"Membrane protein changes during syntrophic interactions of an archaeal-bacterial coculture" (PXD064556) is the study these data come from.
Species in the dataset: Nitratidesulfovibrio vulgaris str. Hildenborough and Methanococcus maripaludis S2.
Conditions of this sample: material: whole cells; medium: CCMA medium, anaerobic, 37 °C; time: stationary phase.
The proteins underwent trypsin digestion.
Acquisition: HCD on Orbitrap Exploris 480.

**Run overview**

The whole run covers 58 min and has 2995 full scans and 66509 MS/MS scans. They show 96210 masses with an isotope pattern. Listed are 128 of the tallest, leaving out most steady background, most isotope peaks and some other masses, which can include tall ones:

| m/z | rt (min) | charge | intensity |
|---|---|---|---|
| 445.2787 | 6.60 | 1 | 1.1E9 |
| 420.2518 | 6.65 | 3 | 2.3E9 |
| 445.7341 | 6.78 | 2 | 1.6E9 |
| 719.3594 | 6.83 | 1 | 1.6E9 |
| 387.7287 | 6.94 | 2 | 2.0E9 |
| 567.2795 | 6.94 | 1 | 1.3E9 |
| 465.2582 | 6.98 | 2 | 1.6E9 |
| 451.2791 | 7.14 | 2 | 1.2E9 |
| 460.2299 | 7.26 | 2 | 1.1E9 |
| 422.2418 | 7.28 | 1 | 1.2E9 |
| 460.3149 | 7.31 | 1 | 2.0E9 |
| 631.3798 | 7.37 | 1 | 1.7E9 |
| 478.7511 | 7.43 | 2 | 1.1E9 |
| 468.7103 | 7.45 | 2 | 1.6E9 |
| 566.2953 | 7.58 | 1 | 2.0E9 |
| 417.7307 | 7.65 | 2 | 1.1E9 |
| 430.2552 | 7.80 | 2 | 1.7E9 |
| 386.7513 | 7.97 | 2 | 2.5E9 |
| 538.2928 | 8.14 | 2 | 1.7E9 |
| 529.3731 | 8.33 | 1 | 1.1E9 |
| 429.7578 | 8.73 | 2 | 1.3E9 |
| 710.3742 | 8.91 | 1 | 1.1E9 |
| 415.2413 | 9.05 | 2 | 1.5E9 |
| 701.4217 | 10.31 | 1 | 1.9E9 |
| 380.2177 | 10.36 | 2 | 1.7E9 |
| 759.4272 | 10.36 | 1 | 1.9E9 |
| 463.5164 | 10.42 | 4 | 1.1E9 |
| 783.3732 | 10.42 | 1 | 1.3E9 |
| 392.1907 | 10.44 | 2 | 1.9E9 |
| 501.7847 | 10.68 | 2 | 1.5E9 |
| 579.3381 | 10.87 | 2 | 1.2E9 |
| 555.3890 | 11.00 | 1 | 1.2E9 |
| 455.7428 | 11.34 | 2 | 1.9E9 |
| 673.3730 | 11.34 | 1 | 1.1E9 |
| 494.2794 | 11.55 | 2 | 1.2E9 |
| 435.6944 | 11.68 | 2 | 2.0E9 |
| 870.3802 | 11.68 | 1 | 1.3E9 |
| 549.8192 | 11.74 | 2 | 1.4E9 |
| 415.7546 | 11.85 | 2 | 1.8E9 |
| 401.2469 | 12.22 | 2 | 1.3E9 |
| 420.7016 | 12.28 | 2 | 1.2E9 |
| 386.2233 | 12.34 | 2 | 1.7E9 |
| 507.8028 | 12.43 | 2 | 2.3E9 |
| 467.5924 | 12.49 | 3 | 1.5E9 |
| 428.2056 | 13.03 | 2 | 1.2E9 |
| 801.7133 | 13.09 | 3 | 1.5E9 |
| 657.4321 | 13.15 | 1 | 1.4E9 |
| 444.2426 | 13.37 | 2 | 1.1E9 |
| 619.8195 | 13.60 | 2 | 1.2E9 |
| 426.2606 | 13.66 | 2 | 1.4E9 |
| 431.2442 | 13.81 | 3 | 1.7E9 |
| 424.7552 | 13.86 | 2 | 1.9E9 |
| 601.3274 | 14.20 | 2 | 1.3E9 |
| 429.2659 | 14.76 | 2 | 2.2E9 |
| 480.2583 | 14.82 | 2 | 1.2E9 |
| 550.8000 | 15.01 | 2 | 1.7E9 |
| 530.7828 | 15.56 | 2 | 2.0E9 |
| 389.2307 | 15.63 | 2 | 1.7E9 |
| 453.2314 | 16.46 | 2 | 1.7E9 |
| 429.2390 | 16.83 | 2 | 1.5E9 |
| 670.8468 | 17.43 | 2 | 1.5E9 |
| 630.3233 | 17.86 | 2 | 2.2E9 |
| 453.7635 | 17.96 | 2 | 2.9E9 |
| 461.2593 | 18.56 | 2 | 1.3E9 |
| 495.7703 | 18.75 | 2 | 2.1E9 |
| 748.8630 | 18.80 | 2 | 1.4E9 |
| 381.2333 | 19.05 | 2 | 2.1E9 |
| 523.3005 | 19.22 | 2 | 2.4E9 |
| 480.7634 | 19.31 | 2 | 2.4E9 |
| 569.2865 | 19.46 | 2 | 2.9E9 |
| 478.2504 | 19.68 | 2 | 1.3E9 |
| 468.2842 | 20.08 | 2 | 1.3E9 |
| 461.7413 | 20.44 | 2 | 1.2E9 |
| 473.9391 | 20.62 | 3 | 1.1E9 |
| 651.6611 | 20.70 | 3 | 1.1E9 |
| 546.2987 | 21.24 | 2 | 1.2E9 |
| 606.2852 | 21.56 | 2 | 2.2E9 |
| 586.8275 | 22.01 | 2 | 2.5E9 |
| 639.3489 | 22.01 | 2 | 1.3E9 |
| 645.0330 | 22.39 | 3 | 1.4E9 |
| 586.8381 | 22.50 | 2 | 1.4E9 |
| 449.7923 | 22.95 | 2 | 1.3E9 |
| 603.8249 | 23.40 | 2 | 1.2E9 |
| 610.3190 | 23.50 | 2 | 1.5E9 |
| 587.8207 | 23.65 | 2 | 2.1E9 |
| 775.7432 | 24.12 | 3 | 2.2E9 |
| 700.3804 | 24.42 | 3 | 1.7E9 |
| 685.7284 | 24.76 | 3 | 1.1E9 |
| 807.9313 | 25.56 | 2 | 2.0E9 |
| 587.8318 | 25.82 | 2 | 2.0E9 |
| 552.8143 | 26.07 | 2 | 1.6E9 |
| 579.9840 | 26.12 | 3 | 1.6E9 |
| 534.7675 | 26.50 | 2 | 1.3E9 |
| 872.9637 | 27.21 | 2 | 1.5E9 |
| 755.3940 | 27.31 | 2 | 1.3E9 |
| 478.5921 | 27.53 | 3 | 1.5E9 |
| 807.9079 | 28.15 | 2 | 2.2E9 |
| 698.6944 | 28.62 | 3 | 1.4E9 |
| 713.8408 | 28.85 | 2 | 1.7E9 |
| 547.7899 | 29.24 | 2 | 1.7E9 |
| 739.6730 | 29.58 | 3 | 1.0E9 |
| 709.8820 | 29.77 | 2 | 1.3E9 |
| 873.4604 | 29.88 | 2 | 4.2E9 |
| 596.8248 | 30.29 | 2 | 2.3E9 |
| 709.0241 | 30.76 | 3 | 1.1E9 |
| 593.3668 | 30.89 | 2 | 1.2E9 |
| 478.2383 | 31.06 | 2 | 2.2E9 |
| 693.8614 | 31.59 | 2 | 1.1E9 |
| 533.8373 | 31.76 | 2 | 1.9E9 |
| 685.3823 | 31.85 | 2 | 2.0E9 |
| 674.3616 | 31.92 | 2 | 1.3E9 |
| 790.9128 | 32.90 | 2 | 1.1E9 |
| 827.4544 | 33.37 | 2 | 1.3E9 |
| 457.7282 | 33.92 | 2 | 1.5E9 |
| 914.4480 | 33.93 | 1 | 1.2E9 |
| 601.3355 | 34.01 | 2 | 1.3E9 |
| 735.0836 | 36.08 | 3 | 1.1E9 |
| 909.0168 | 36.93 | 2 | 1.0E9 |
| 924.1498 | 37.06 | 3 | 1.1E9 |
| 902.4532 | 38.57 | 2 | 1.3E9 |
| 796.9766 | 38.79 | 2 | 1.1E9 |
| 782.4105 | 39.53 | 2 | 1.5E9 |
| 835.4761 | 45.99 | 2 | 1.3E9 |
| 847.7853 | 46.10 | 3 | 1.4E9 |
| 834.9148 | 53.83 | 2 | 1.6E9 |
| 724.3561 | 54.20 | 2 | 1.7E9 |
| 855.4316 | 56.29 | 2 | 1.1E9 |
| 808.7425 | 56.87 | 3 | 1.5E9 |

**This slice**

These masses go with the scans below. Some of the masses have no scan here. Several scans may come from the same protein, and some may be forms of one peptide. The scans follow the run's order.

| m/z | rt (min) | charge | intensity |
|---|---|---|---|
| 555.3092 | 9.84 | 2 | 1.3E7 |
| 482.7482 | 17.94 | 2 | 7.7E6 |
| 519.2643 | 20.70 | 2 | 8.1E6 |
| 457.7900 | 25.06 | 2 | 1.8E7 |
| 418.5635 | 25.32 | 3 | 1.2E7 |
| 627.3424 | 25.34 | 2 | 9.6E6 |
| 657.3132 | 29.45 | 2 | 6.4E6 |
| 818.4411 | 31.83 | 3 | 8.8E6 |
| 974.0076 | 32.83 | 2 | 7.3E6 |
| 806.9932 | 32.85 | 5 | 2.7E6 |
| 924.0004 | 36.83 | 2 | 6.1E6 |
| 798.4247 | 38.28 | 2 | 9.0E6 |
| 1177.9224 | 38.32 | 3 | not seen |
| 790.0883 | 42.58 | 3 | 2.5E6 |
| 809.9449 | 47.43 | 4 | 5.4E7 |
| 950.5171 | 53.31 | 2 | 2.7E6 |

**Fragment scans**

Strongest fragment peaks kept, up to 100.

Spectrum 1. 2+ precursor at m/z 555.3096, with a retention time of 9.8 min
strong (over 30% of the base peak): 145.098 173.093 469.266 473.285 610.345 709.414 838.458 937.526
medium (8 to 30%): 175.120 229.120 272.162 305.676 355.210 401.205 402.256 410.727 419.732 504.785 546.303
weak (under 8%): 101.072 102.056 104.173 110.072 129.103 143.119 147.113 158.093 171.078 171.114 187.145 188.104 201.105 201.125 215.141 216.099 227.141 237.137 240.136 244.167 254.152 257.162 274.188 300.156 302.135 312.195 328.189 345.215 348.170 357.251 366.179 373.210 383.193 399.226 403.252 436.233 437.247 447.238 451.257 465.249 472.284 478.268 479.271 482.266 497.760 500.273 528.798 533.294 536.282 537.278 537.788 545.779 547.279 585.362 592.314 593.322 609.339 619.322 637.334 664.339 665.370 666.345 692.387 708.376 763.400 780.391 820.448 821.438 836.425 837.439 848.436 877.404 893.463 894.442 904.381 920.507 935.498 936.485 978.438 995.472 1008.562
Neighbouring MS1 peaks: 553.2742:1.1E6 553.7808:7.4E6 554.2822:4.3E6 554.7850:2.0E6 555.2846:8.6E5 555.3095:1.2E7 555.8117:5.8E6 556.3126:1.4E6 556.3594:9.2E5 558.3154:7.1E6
Fragment assignments:
ion	m/z
y1 +R	175.12
y2 +V	274.19
y4 +AQ	473.29
y5 +H	610.35
y5(2+)	305.68
y6 +V	709.41
y6(2+)	355.21
y7 +E	838.46
y7(2+)	419.73
y8 +V	937.53
y8(2+)	469.27
y9 +A	1008.56
y9(2+)	504.79
b2 +TA	173.09
b3 +V	272.16
b4 +E	401.21
b5 +V	500.27
b6 +H	637.33
b7 +A	708.38
b8 +Q	836.43
b9 +V	935.50
y1-NH3	158.09
y2-NH3	257.16
y5-NH3	593.32
y6-NH3	692.39
y7-H2O	820.45
y7-H2O(2+)	410.73
y8-NH3	920.51
b3-H2O	254.15
b4-H2O	383.19
b5-H2O	482.27
b6-H2O	619.32
a2	145.10
a3	244.17
a4	373.21
a6	609.34
prec-H2O(2+)	546.30
AV-CO internal	143.12
AV internal	171.11
VE-CO internal	201.13
VE internal	229.12
VH internal	237.14
AVE internal	300.16
VEV internal	328.19
EVH-H2O internal	348.17
EVH internal	366.18
AVEV internal	399.23
VHAQ internal	436.23
VEVH internal	465.25
Imm-Q	101.07
Imm-E	102.06
Imm-H	110.07
First choice: TAVEVHAQVR
Confidence in the match: 99%
From: Methionyl-tRNA formyltransferase (fmt, Q725Q9, Nitratidesulfovibrio vulgaris)

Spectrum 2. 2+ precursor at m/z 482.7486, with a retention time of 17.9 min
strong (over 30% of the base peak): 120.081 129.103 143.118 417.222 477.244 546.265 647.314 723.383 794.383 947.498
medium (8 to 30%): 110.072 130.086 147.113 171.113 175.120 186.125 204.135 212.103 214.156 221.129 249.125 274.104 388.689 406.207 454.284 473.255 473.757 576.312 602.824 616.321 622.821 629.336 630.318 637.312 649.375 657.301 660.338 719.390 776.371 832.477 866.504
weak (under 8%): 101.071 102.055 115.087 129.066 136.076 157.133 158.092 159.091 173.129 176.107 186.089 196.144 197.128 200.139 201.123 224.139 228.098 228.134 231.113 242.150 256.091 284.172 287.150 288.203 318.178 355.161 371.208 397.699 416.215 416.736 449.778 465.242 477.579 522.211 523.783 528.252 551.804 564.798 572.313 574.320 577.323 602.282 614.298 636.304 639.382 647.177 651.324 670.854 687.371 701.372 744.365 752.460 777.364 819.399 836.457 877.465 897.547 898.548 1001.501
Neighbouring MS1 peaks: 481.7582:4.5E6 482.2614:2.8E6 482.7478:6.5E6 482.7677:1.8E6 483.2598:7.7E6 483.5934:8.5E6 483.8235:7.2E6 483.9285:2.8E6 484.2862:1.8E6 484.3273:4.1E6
Fragment assignments:
ion	m/z
y1 +R	175.12
y4 +GAN	417.22
y5 +E	546.27
y6 +T	647.31
y7 +F	794.38
y7(2+)	397.70
b2 +GI	171.11
y1-NH3	158.09
y5-H2O	528.25
y7-H2O	776.37
y7-H2O(2+)	388.69
a2	143.12
Imm-E	102.06
Imm-F	120.08
First choice: GIFTEGANR
Confidence in the match: 99%
From: Glycoside hydrolase, family 57 (MMP1291, Q6LXQ8, Methanococcus maripaludis)
Likely also present: QLFVASSGR/2 at m/z 482.77, with b2 242.15, y4 406.21, y5 477.24, y6 576.31, y7 723.38

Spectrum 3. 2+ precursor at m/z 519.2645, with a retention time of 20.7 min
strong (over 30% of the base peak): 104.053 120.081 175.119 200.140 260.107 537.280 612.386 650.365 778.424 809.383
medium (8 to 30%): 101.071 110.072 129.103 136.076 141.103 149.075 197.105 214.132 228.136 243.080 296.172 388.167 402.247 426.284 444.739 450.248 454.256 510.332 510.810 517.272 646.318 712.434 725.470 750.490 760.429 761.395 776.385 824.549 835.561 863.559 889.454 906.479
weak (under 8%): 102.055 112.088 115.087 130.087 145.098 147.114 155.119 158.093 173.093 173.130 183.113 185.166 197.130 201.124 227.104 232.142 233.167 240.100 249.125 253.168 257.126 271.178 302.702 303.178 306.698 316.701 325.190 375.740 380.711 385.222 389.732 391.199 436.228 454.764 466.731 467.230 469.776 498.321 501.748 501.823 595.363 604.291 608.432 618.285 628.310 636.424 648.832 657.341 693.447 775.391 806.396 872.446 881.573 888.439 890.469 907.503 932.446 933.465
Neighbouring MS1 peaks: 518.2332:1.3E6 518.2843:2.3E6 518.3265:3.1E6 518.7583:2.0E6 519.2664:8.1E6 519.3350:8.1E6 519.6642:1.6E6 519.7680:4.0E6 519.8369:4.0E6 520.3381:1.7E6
Fragment assignments:
ion	m/z
y1 +R	175.12
y2 +Q	303.18
y3 +F	450.25
y4 +S	537.28
y5 +L	650.37
y6 +Q	778.42
y7 +Q	906.48
b2 +MQ	260.11
b3 +Q	388.17
y1-NH3	158.09
y6-NH3	761.40
y6-H2O(2+)	380.71
y7-NH3	889.45
y7-H2O(2+)	444.74
b2-NH3	243.08
Imm-Q	101.07
Imm-M	104.05
Imm-R-NH3	112.09
Imm-F	120.08
First choice: MQQLSFQR
Confidence in the match: 99%
From: Glycoside hydrolase, family 57 (MMP1291, Q6LXQ8, Methanococcus maripaludis)
Likely also present: GRVLPIGGLR/2 at m/z 519.34, with b2 214.13, y4 402.25, b4 426.28, y6 612.39, b6 636.42, b7 693.45, y7 725.47

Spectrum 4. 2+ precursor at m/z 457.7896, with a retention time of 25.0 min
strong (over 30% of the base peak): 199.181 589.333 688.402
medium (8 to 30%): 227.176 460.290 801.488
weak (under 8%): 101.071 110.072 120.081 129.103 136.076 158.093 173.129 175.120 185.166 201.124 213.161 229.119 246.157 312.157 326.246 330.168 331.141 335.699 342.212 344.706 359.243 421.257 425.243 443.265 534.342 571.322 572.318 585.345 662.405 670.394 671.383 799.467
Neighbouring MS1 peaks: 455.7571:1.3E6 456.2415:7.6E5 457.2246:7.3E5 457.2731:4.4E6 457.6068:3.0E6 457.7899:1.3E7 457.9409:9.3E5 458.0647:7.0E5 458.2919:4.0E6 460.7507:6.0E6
Fragment assignments:
ion	m/z
y1 +R	175.12
y2 +A	246.16
y3 +L	359.24
y4 +T	460.29
y5 +E	589.33
y6 +V	688.40
y6(2+)	344.71
y7 +L	801.49
b2 +LL	227.18
b3 +V	326.25
y1-NH3	158.09
y3-NH3	342.21
y4-NH3	443.27
y5-H2O	571.32
y6-H2O	670.39
y6-H2O(2+)	335.70
a2	199.18
LV-CO internal	185.17
VE-CO internal	201.12
LV internal	213.16
VE internal	229.12
VET-H2O internal	312.16
VET internal	330.17
First choice: LLVETLAR
Confidence in the match: 99%
From: Methionyl-tRNA formyltransferase (fmt, Q725Q9, Nitratidesulfovibrio vulgaris)

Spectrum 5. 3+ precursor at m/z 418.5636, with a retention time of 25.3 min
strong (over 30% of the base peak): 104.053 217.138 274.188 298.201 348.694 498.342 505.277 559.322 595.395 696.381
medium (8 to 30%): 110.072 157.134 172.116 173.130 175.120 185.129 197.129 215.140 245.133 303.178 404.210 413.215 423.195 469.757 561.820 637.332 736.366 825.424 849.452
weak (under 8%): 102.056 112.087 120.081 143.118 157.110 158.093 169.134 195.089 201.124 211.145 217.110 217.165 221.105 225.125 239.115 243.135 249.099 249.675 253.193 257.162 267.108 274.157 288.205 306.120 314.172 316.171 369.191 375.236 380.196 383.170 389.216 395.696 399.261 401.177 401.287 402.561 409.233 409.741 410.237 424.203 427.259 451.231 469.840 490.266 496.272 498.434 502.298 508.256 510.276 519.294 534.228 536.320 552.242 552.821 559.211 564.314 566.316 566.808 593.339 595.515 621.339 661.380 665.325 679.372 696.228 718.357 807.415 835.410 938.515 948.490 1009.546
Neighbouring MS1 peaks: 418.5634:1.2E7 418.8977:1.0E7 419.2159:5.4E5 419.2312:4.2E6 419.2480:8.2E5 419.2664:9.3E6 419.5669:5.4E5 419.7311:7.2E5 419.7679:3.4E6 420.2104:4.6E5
Fragment assignments:
ion	m/z
y1 +R	175.12
y2 +V	274.19
y3 +D	389.22
y4 +L	502.30
y5 +G	559.32
y6 +H	696.38
y6(2+)	348.69
y7 +E	825.42
y7(2+)	413.22
y8 +L	938.52
y8(2+)	469.76
y9 +A	1009.55
y9(2+)	505.28
y10(2+) +L	561.82
b2 +ML	245.13
b3 +A	316.17
y1-H2O	157.11
y1-NH3	158.09
y2-NH3	257.16
y7-H2O	807.42
y7-H2O(2+)	404.21
y9-H2O(2+)	496.27
a2	217.14
LA-CO internal	157.13
LA internal	185.13
HG internal	195.09
LE-CO internal	215.14
LE-H2O internal	225.13
EH-CO internal	239.12
LE internal	243.14
EH-H2O internal	249.10
EH internal	267.11
ALE internal	314.17
LEH internal	380.20
LALE internal	427.26
ALEH internal	451.23
Imm-E	102.06
Imm-M	104.05
Imm-H	110.07
Imm-R-NH3	112.09
First choice: MLALEHGLDVR
Confidence in the match: 99%
From: Methionyl-tRNA formyltransferase (fmt, Q725Q9, Nitratidesulfovibrio vulgaris)

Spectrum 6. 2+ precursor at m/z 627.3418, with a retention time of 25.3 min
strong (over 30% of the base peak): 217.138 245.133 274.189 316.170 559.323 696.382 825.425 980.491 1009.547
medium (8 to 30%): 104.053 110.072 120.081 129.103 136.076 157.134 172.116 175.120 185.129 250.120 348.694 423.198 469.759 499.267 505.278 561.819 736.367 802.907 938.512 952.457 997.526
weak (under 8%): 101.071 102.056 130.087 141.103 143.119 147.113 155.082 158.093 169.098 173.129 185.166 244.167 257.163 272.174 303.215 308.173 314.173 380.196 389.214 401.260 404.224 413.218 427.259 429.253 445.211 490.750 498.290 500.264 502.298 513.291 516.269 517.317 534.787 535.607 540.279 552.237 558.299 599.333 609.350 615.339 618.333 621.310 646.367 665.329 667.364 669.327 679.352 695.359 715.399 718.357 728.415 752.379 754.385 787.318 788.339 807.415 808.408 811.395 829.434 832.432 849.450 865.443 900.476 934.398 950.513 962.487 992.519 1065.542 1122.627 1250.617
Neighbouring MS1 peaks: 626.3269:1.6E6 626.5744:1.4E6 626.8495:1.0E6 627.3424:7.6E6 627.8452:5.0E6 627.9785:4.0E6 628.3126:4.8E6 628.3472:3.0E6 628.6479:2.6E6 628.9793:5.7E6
Same neutral mass as scan 5, in a different charge state and at about the same time. Recurring here: that scan's y6(2+), y7, y7(2+), y8, y8(2+), y9, y9(2+) and y10(2+).
Fragment assignments:
ion	m/z
y1 +R	175.12
y2 +V	274.19
y3 +D	389.21
y4 +L	502.30
y5 +G	559.32
y6 +H	696.38
y6(2+)	348.69
y7 +E	825.43
y7(2+)	413.22
y8 +L	938.51
y8(2+)	469.76
y9 +A	1009.55
y9(2+)	505.28
y10 +L	1122.63
y10(2+)	561.82
b2 +ML	245.13
b3 +A	316.17
b4 +L	429.25
b5 +E	558.30
b6 +H	695.36
b7 +G	752.38
b9 +LD	980.49
b9(2+)	490.75
b10(2+) +V	540.28
y1-NH3	158.09
y2-NH3	257.16
y6-NH3	679.35
y7-H2O	807.42
y9-NH3	992.52
b9-H2O	962.49
a2	217.14
a4	401.26
a6	667.36
prec-H2O(2+)	618.33
LA-CO internal	157.13
LA internal	185.13
HGL internal	308.17
ALE internal	314.17
LEH internal	380.20
HGLD internal	423.20
LALE internal	427.26
Imm-E	102.06
Imm-M	104.05
Imm-H	110.07
First choice: MLALEHGLDVR
Confidence in the match: 99%
From: Methionyl-tRNA formyltransferase (fmt, Q725Q9, Nitratidesulfovibrio vulgaris)

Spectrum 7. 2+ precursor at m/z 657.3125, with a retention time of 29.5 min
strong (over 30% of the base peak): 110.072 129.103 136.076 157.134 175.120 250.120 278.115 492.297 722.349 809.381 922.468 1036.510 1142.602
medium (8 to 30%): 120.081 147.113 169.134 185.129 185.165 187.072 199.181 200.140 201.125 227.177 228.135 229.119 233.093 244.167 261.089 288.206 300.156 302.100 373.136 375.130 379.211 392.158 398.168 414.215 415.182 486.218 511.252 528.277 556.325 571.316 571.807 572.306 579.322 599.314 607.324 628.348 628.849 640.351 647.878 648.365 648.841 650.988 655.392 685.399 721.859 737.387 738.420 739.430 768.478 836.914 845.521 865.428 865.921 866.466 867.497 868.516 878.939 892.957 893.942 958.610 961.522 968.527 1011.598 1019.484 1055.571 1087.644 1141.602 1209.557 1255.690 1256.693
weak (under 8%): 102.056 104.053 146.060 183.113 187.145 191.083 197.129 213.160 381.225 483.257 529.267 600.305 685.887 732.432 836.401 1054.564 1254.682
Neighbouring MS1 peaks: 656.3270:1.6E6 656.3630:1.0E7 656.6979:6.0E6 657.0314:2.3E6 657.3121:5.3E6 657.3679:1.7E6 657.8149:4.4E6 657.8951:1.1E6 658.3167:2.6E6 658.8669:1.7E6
Fragment assignments:
ion	m/z
y1 +R	175.12
y3 +GF	379.21
y4 +I	492.30
y5 +D	607.32
y6 +D	722.35
y7 +S	809.38
y8 +L	922.47
y9 +N	1036.51
b2 +NY	278.12
b3 +N	392.16
y9-NH3	1019.48
b2-NH3	261.09
b3-NH3	375.13
a2	250.12
Imm-F	120.08
Imm-Y	136.08
First choice: NYNLSDDIGFR
Confidence in the match: 99%
From: Glycoside hydrolase, family 57 (MMP1291, Q6LXQ8, Methanococcus maripaludis)
Likely also present: LADADIIISSTGAHEAIIR/3 at m/z 656.03, with b2 185.13, y2 288.21, b3 300.16, b5 486.22, y10 1054.56, y11 1141.60, y12 1254.68

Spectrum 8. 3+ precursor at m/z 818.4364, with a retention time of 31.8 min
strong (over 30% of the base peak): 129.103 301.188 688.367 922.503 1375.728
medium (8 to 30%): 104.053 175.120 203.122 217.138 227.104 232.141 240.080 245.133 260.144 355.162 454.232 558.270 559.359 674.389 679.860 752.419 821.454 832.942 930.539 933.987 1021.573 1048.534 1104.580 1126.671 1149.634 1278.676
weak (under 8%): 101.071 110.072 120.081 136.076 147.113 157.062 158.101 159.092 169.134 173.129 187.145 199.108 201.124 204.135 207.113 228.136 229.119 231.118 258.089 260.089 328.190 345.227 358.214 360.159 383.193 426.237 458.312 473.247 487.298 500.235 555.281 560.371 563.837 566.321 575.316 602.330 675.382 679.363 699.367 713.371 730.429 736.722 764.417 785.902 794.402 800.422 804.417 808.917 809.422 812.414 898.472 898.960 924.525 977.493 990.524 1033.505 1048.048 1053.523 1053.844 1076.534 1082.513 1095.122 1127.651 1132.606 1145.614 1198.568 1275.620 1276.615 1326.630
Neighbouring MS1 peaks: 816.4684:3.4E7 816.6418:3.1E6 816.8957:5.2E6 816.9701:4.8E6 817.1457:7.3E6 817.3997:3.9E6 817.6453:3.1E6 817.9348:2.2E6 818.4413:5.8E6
Fragment assignments: -
First choice: none found
Some peaks fit a peptide that may have been co-isolated: MKPEQVTFDTLLGR/2 at m/z 817.94, with y1 175.12, y2 232.14, b2 260.14, y3 345.23, y5 559.36, y7 821.45, y8 922.50, y9 1021.57, y10 1149.63, y11 1278.68, y12 1375.73

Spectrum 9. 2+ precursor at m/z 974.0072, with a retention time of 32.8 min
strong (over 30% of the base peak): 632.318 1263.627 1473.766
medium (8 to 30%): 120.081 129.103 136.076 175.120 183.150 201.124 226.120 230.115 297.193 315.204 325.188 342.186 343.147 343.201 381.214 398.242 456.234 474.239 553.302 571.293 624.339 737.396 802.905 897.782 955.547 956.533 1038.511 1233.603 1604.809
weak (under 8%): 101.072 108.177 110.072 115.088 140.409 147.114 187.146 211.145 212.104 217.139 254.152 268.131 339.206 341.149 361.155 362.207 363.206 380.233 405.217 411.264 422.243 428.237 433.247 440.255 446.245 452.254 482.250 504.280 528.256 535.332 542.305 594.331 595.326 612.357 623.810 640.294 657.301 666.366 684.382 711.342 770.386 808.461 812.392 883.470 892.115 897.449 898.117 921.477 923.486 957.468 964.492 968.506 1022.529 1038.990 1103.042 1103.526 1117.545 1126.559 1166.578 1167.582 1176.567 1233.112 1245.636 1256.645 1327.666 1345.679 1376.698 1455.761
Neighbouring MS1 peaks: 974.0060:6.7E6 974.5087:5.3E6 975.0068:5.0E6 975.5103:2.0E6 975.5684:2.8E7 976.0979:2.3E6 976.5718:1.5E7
Fragment assignments:
ion	m/z
y1 +K	147.11
y4 +YAA	452.25
y5 +T	553.30
y6 +A	624.34
y8 +AL	808.46
y9 +D	923.49
y10 +D	1038.51
y11 +Q	1166.58
y12 +P	1263.63
y12(2+)	632.32
y13 +I	1376.70
y14 +P	1473.77
y14(2+)	737.40
y15 +M	1604.81
y15(2+)	802.91
b3 +AGT	230.12
b4 +I	343.20
b5 +M	474.24
b6 +P	571.29
b7 +I	684.38
y1-H2O	129.10
y2-NH3	201.12
y12-NH3(2+)	623.81
y14-H2O	1455.76
b3-H2O	212.10
b4-H2O	325.19
b5-H2O	456.23
b7-H2O	666.37
a2	101.07
a4	315.20
a5	446.25
PI-CO internal	183.15
PI internal	211.15
PQ internal	226.12
IPQ internal	339.21
PQD internal	341.15
IMP internal	342.19
PQDDAL internal	640.29
Imm-Y	136.08
y11 M+1	1167.58
First choice: AGTIMPIPQDDALATYAAK
Confidence in the match: 98%
From: Methionyl-tRNA formyltransferase (fmt, Q725Q9, Nitratidesulfovibrio vulgaris)
Likely also present: DIPQLFESQEYINSKNEIIETHDR/3 at m/z 973.49, with y1 175.12, y4 528.26, y5 657.30, y6 770.39, y7 883.47, y9 1126.56

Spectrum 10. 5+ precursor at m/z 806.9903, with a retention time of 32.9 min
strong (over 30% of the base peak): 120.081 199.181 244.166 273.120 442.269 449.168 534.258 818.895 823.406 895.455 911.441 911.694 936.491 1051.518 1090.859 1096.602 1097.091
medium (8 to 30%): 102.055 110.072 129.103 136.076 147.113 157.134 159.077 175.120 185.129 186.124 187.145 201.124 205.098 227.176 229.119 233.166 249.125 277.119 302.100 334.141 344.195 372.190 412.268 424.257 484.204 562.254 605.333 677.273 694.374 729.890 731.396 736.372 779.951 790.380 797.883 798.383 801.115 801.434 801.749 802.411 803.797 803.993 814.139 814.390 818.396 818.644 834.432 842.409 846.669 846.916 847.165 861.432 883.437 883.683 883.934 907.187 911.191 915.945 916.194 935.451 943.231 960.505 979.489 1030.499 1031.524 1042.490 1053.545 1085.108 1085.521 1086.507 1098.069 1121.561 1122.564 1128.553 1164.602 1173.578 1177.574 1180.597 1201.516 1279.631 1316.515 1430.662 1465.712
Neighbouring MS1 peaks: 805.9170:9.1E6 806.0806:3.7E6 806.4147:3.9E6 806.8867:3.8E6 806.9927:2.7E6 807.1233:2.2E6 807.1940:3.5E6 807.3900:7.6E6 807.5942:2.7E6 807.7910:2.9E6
Fragment assignments:
ion	m/z
y1 +K	147.11
y3 +HK	412.27
y13(2+)	834.43
y19(2+)	1173.58
y27(3+)	1090.86
y28(3+) +L	1128.55
y29(3+) +F	1177.57
b2 +TG	159.08
b3 +N	273.12
b4 +V	372.19
y1-H2O	129.10
y14-NH3(2+)	883.44
b5-NH3	484.20
b10-H2O	1030.50
b19-H2O(2+)	1051.52
a4	344.20
EEFK internal	534.26
Imm-E	102.06
Imm-H	110.07
Imm-F	120.08
Imm-Y	136.08
First choice: TGNVEFLGETYHHSLSSLFEDHEEFKEDILDHKK
Confidence in the match: 90%
From: Glycoside hydrolase, family 57 (MMP1291, Q6LXQ8, Methanococcus maripaludis)

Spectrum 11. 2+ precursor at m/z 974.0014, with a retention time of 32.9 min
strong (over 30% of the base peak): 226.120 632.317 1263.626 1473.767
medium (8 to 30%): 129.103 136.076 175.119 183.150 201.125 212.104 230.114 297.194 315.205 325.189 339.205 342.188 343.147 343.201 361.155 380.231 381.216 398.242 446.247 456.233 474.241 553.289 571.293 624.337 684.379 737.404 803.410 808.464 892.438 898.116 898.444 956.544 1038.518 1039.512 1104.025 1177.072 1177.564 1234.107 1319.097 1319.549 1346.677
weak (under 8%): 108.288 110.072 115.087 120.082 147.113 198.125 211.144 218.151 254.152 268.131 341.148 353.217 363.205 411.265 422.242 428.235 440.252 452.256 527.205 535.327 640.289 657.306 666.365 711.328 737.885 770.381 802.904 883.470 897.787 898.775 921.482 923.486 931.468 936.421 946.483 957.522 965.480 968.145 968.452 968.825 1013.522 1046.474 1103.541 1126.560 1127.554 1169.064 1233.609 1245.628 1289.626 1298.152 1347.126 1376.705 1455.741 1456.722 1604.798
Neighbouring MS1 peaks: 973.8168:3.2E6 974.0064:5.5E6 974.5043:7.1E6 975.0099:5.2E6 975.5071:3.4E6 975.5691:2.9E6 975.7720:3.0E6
Same precursor as scan 9 and at about the same time. The peaks in common include that scan's y9, y10, y12, y12(2+), y13, y14, y15 and y15(2+).
Fragment assignments:
ion	m/z
y1 +K	147.11
y2 +A	218.15
y4 +YA	452.26
y6 +AT	624.34
y8 +AL	808.46
y9 +D	923.49
y10 +D	1038.52
y12 +PQ	1263.63
y12(2+)	632.32
y13 +I	1376.71
y14 +P	1473.77
y15 +M	1604.80
y15(2+)	802.90
b3 +AGT	230.11
b4 +I	343.20
b5 +M	474.24
b6 +P	571.29
b7 +I	684.38
y1-H2O	129.10
y2-NH3	201.13
y12-H2O	1245.63
y14-H2O	1455.74
y14-NH3	1456.72
b3-H2O	212.10
b4-H2O	325.19
b5-H2O	456.23
b7-H2O	666.37
a4	315.21
a5	446.25
prec-NH3(2+)	965.48
PI-CO internal	183.15
PQ-CO internal	198.13
PI internal	211.14
PQ internal	226.12
IPQ internal	339.21
PQD internal	341.15
IMP internal	342.19
Imm-Y	136.08
y15(2+) M+1	803.41
First choice: AGTIMPIPQDDALATYAAK
Confidence in the match: 98%
From: Methionyl-tRNA formyltransferase (fmt, Q725Q9, Nitratidesulfovibrio vulgaris)

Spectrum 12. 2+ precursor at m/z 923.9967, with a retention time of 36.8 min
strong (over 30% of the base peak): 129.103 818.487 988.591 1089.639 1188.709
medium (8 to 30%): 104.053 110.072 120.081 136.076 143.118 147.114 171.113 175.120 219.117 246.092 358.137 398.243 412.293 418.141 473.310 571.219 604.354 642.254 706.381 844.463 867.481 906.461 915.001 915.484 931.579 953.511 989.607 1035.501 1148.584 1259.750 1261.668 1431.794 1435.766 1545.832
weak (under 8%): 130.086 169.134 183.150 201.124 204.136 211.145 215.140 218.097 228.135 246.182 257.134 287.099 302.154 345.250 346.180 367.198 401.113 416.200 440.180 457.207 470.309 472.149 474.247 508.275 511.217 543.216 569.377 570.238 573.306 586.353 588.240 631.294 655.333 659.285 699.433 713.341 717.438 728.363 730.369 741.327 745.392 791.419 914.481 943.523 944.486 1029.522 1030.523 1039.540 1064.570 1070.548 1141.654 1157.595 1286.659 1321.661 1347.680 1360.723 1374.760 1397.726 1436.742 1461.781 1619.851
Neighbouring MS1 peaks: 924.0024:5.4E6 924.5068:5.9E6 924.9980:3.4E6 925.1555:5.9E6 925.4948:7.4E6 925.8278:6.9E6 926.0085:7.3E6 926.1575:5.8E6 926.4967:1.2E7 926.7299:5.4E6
Fragment assignments:
ion	m/z
y1 +K	147.11
y2 +V	246.18
y3 +V	345.25
y4 +Q	473.31
y5 +M	604.35
y6 +I	717.44
y7 +T	818.49
y8 +I	931.58
y9 +G	988.59
y10 +T	1089.64
y11 +V	1188.71
y12 +A	1259.75
y13 +D	1374.76
y14 +G	1431.79
y15 +N	1545.83
b2 +AV	171.11
b3 +M	302.15
b4 +N	416.20
b6 +GD	588.24
b7 +A	659.29
b11	1029.52
y1-H2O	129.10
y1-NH3	130.09
y11-NH3(2+)	586.35
b6-H2O	570.24
b6-NH3	571.22
b7-NH3	642.25
b8-NH3	741.33
a2	143.12
a7	631.29
prec-H2O(2+)	915.00
prec-NH3(2+)	915.48
VT internal	201.12
IT internal	215.14
MN-CO internal	218.10
QV internal	228.14
MN internal	246.09
NGD internal	287.10
TIM internal	346.18
NGDA internal	358.14
MNGD internal	418.14
Imm-M	104.05
b11 M+1	1030.52
First choice: AVMNGDAVTGITIMQVVK
Confidence in the match: 99%
From: Methionyl-tRNA formyltransferase (fmt, Q725Q9, Nitratidesulfovibrio vulgaris)

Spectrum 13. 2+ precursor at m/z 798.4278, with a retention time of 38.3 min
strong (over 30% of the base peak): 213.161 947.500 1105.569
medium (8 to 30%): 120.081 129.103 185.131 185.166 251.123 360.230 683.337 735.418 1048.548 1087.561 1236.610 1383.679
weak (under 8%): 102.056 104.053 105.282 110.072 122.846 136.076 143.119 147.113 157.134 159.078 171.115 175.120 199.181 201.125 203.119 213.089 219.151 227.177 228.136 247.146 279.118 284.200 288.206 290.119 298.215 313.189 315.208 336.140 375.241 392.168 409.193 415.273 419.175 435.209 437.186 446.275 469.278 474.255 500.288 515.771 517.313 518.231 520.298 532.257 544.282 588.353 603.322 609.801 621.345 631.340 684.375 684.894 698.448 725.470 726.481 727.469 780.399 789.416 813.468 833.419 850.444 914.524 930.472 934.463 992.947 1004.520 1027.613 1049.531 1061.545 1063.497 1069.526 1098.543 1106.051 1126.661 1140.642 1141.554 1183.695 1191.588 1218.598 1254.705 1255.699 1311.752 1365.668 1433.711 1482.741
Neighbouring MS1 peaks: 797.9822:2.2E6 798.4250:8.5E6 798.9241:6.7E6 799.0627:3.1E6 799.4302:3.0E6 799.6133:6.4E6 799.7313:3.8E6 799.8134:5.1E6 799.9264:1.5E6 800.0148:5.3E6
Fragment assignments:
ion	m/z
y1 +R	175.12
y2 +L	288.21
y3 +S	375.24
y4 +A	446.28
y5 +A	517.31
y6 +A	588.35
y7 +F	735.42
y8 +D	850.44
y9 +P	947.50
y9(2+)	474.26
y10 +T	1048.55
y11 +G	1105.57
y12 +M	1236.61
y13 +F	1383.68
y14 +V	1482.74
b2 +IV	213.16
b3 +F	360.23
y5-NH3	500.29
y8-NH3	833.42
y9-NH3	930.47
y10-H2O(2+)	515.77
y11-H2O	1087.56
y11-H2O(2+)	544.28
y12-H2O	1218.60
y12-H2O(2+)	609.80
y13-H2O	1365.67
y13-H2O(2+)	683.34
a2	185.17
prec-H2O(2+)	789.42
GT internal	159.08
SL internal	201.13
PD internal	213.09
VF-CO internal	219.15
VF internal	247.15
FM-CO internal	251.12
FM internal	279.12
MGT internal	290.12
FMG internal	336.14
VFMG internal	435.21
FMGT internal	437.19
Imm-M	104.05
Imm-F	120.08
First choice: IVFMGTPDFAAASLR
Confidence in the match: 90%
From: Methionyl-tRNA formyltransferase (fmt, Q725Q9, Nitratidesulfovibrio vulgaris)
Likely also present: LAVGAGVLTDPEVLIK/2 at m/z 797.98, with y1 147.11, b2 185.13, b3 284.20, b6 469.28, y6 698.45, y8 914.52, y9 1027.61, y11 1183.70, y13 1311.75

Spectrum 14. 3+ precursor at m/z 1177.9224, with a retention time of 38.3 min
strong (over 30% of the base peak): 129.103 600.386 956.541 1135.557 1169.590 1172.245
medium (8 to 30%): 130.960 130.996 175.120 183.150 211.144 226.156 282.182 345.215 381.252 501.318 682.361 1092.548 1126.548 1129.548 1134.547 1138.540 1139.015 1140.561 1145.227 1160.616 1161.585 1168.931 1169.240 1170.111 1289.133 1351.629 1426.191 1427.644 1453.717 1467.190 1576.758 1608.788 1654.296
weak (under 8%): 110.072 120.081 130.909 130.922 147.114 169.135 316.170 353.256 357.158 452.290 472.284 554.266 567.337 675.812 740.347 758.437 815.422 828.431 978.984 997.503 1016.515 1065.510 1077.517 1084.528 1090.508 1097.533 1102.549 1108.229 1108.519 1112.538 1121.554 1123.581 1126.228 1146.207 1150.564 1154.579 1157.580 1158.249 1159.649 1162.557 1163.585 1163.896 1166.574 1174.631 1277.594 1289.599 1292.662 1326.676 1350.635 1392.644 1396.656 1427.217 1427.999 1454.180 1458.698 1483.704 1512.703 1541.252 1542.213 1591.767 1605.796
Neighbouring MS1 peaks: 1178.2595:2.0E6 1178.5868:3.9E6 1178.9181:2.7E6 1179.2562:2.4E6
Fragment assignments: -
First choice: no reliable match

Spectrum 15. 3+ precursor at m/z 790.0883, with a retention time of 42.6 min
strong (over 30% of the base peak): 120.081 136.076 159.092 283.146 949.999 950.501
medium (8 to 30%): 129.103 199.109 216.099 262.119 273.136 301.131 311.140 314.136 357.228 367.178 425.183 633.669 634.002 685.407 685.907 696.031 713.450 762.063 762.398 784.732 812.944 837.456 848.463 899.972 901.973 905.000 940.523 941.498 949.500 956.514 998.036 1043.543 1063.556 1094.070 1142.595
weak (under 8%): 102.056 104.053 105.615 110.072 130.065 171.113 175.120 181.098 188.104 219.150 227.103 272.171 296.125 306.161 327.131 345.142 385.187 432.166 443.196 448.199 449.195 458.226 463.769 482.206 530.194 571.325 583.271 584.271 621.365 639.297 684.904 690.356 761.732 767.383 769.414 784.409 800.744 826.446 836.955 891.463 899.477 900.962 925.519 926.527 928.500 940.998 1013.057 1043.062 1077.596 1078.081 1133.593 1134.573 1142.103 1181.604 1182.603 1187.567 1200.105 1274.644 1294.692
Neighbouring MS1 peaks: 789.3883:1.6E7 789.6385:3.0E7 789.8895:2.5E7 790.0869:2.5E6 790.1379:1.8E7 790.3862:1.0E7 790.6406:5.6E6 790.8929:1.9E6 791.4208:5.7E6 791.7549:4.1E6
Fragment assignments:
ion	m/z
y1 +R	175.12
y5	639.30
y6 +K	767.38
y10	1181.60
y11 +I	1294.69
y15(2+)	899.48
b2 +NT	216.10
b3 +E	345.14
b4 +L	458.23
b3-H2O	327.13
a2	188.10
prec-NH3(3+)	784.41
Imm-E	102.06
Imm-M	104.05
Imm-F	120.08
y15(2+) M+1	899.97
y10 M+1	1182.60
First choice: NTELIFNNKIAETIKEMGFR
Confidence in the match: 90%
From: Glycoside hydrolase, family 57 (MMP1291, Q6LXQ8, Methanococcus maripaludis)

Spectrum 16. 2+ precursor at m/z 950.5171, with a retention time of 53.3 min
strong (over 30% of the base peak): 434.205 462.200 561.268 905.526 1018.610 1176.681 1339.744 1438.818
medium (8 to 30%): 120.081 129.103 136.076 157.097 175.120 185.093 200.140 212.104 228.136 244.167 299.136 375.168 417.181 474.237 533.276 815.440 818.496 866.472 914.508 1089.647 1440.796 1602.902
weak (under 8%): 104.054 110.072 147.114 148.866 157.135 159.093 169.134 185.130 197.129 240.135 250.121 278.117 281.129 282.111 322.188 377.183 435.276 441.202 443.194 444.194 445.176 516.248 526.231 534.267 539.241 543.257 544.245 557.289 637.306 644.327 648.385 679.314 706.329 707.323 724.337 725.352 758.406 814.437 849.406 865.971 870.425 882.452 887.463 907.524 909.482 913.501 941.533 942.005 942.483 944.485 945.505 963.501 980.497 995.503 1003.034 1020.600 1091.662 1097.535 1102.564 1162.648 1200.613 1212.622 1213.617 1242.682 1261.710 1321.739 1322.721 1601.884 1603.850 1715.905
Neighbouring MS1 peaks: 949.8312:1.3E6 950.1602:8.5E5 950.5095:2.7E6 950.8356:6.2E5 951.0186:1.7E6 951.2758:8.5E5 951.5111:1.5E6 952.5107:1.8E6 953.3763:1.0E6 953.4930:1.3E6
Fragment assignments:
ion	m/z
y1 +R	175.12
y2 +F	322.19
y3 +L	435.28
y5 +NV	648.39
y7 +GL	818.50
y8 +S	905.53
y9 +L	1018.61
y10 +A	1089.65
y11 +S	1176.68
y12 +Y	1339.74
y13 +V	1438.82
y14 +Y	1601.88
y15 +N	1715.91
b2 +SP	185.09
b3 +N	299.14
b4 +Y	462.20
b5 +V	561.27
b6 +Y	724.34
b9 +SAL	995.50
y12-H2O	1321.74
y12-NH3	1322.72
b3-H2O	281.13
b3-NH3	282.11
b4-H2O	444.19
b4-NH3	445.18
b5-H2O	543.26
b5-NH3	544.25
b6-H2O	706.33
a2	157.10
a4	434.21
a5	533.28
prec-NH3(2+)	942.01
AL-CO internal	157.14
AL internal	185.13
LN-CO internal	200.14
PN internal	212.10
LN internal	228.14
NY-CO internal	250.12
NY internal	278.12
PNY internal	375.17
NYV internal	377.18
PNYV internal	474.24
PNYVY internal	637.31
Imm-F	120.08
Imm-Y	136.08
First choice: SPNYVYSALSGLNVLFR
Confidence in the match: 90%
From: Glycoside hydrolase, family 57 (MMP1291, Q6LXQ8, Methanococcus maripaludis)
Likely also present: EGVEFTSVLPDFTALGATVVGISPDTPK/3 at m/z 949.83, with y1 147.11, y2 244.17, y6 644.33, y8 814.44, b8 849.41, y9 913.50

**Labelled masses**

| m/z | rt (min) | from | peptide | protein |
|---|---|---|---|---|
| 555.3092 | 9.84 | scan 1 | TAVEVHAQVR | fmt |
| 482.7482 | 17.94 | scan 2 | GIFTEGANR | Glycoside hydrolase, family 57 (Q6LXQ8) |
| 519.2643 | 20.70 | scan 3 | MQQLSFQR | Glycoside hydrolase, family 57 (Q6LXQ8) |
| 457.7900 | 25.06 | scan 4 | LLVETLAR | fmt |
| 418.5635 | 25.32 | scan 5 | MLALEHGLDVR | fmt |
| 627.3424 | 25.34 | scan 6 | MLALEHGLDVR | fmt |
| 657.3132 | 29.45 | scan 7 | NYNLSDDIGFR | Glycoside hydrolase, family 57 (Q6LXQ8) |
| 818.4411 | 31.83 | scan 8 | unknown | - |
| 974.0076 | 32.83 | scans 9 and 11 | AGTIMPIPQDDALATYAAK | fmt |
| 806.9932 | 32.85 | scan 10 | TGNVEFLGETYHHSLSSLFEDHEEFKEDILDHKK | Glycoside hydrolase, family 57 (Q6LXQ8) |
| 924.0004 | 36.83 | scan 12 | AVMNGDAVTGITIMQVVK | fmt |
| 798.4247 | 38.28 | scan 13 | IVFMGTPDFAAASLR | fmt |
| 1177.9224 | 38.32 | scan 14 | unknown | - |
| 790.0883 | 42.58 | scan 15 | NTELIFNNKIAETIKEMGFR | Glycoside hydrolase, family 57 (Q6LXQ8) |
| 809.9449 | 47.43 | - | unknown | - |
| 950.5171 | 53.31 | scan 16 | SPNYVYSALSGLNVLFR | Glycoside hydrolase, family 57 (Q6LXQ8) |

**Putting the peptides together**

- Scans 1, 4, 5, 6, 9, 11, 12 and 13: 6 peptides of Methionyl-tRNA formyltransferase (fmt, Q725Q9, Nitratidesulfovibrio vulgaris). These scans cover residues 9-23, 57-67, 130-147, 182-189, 192-210 and 223-232 of its 330 residues.
- Scans 2, 3, 7, 10, 15 and 16: 6 peptides of Glycoside hydrolase, family 57 (MMP1291, Q6LXQ8, Methanococcus maripaludis). These scans cover residues 95-128, 143-171, 177-204 and 311-318 of its 407 residues.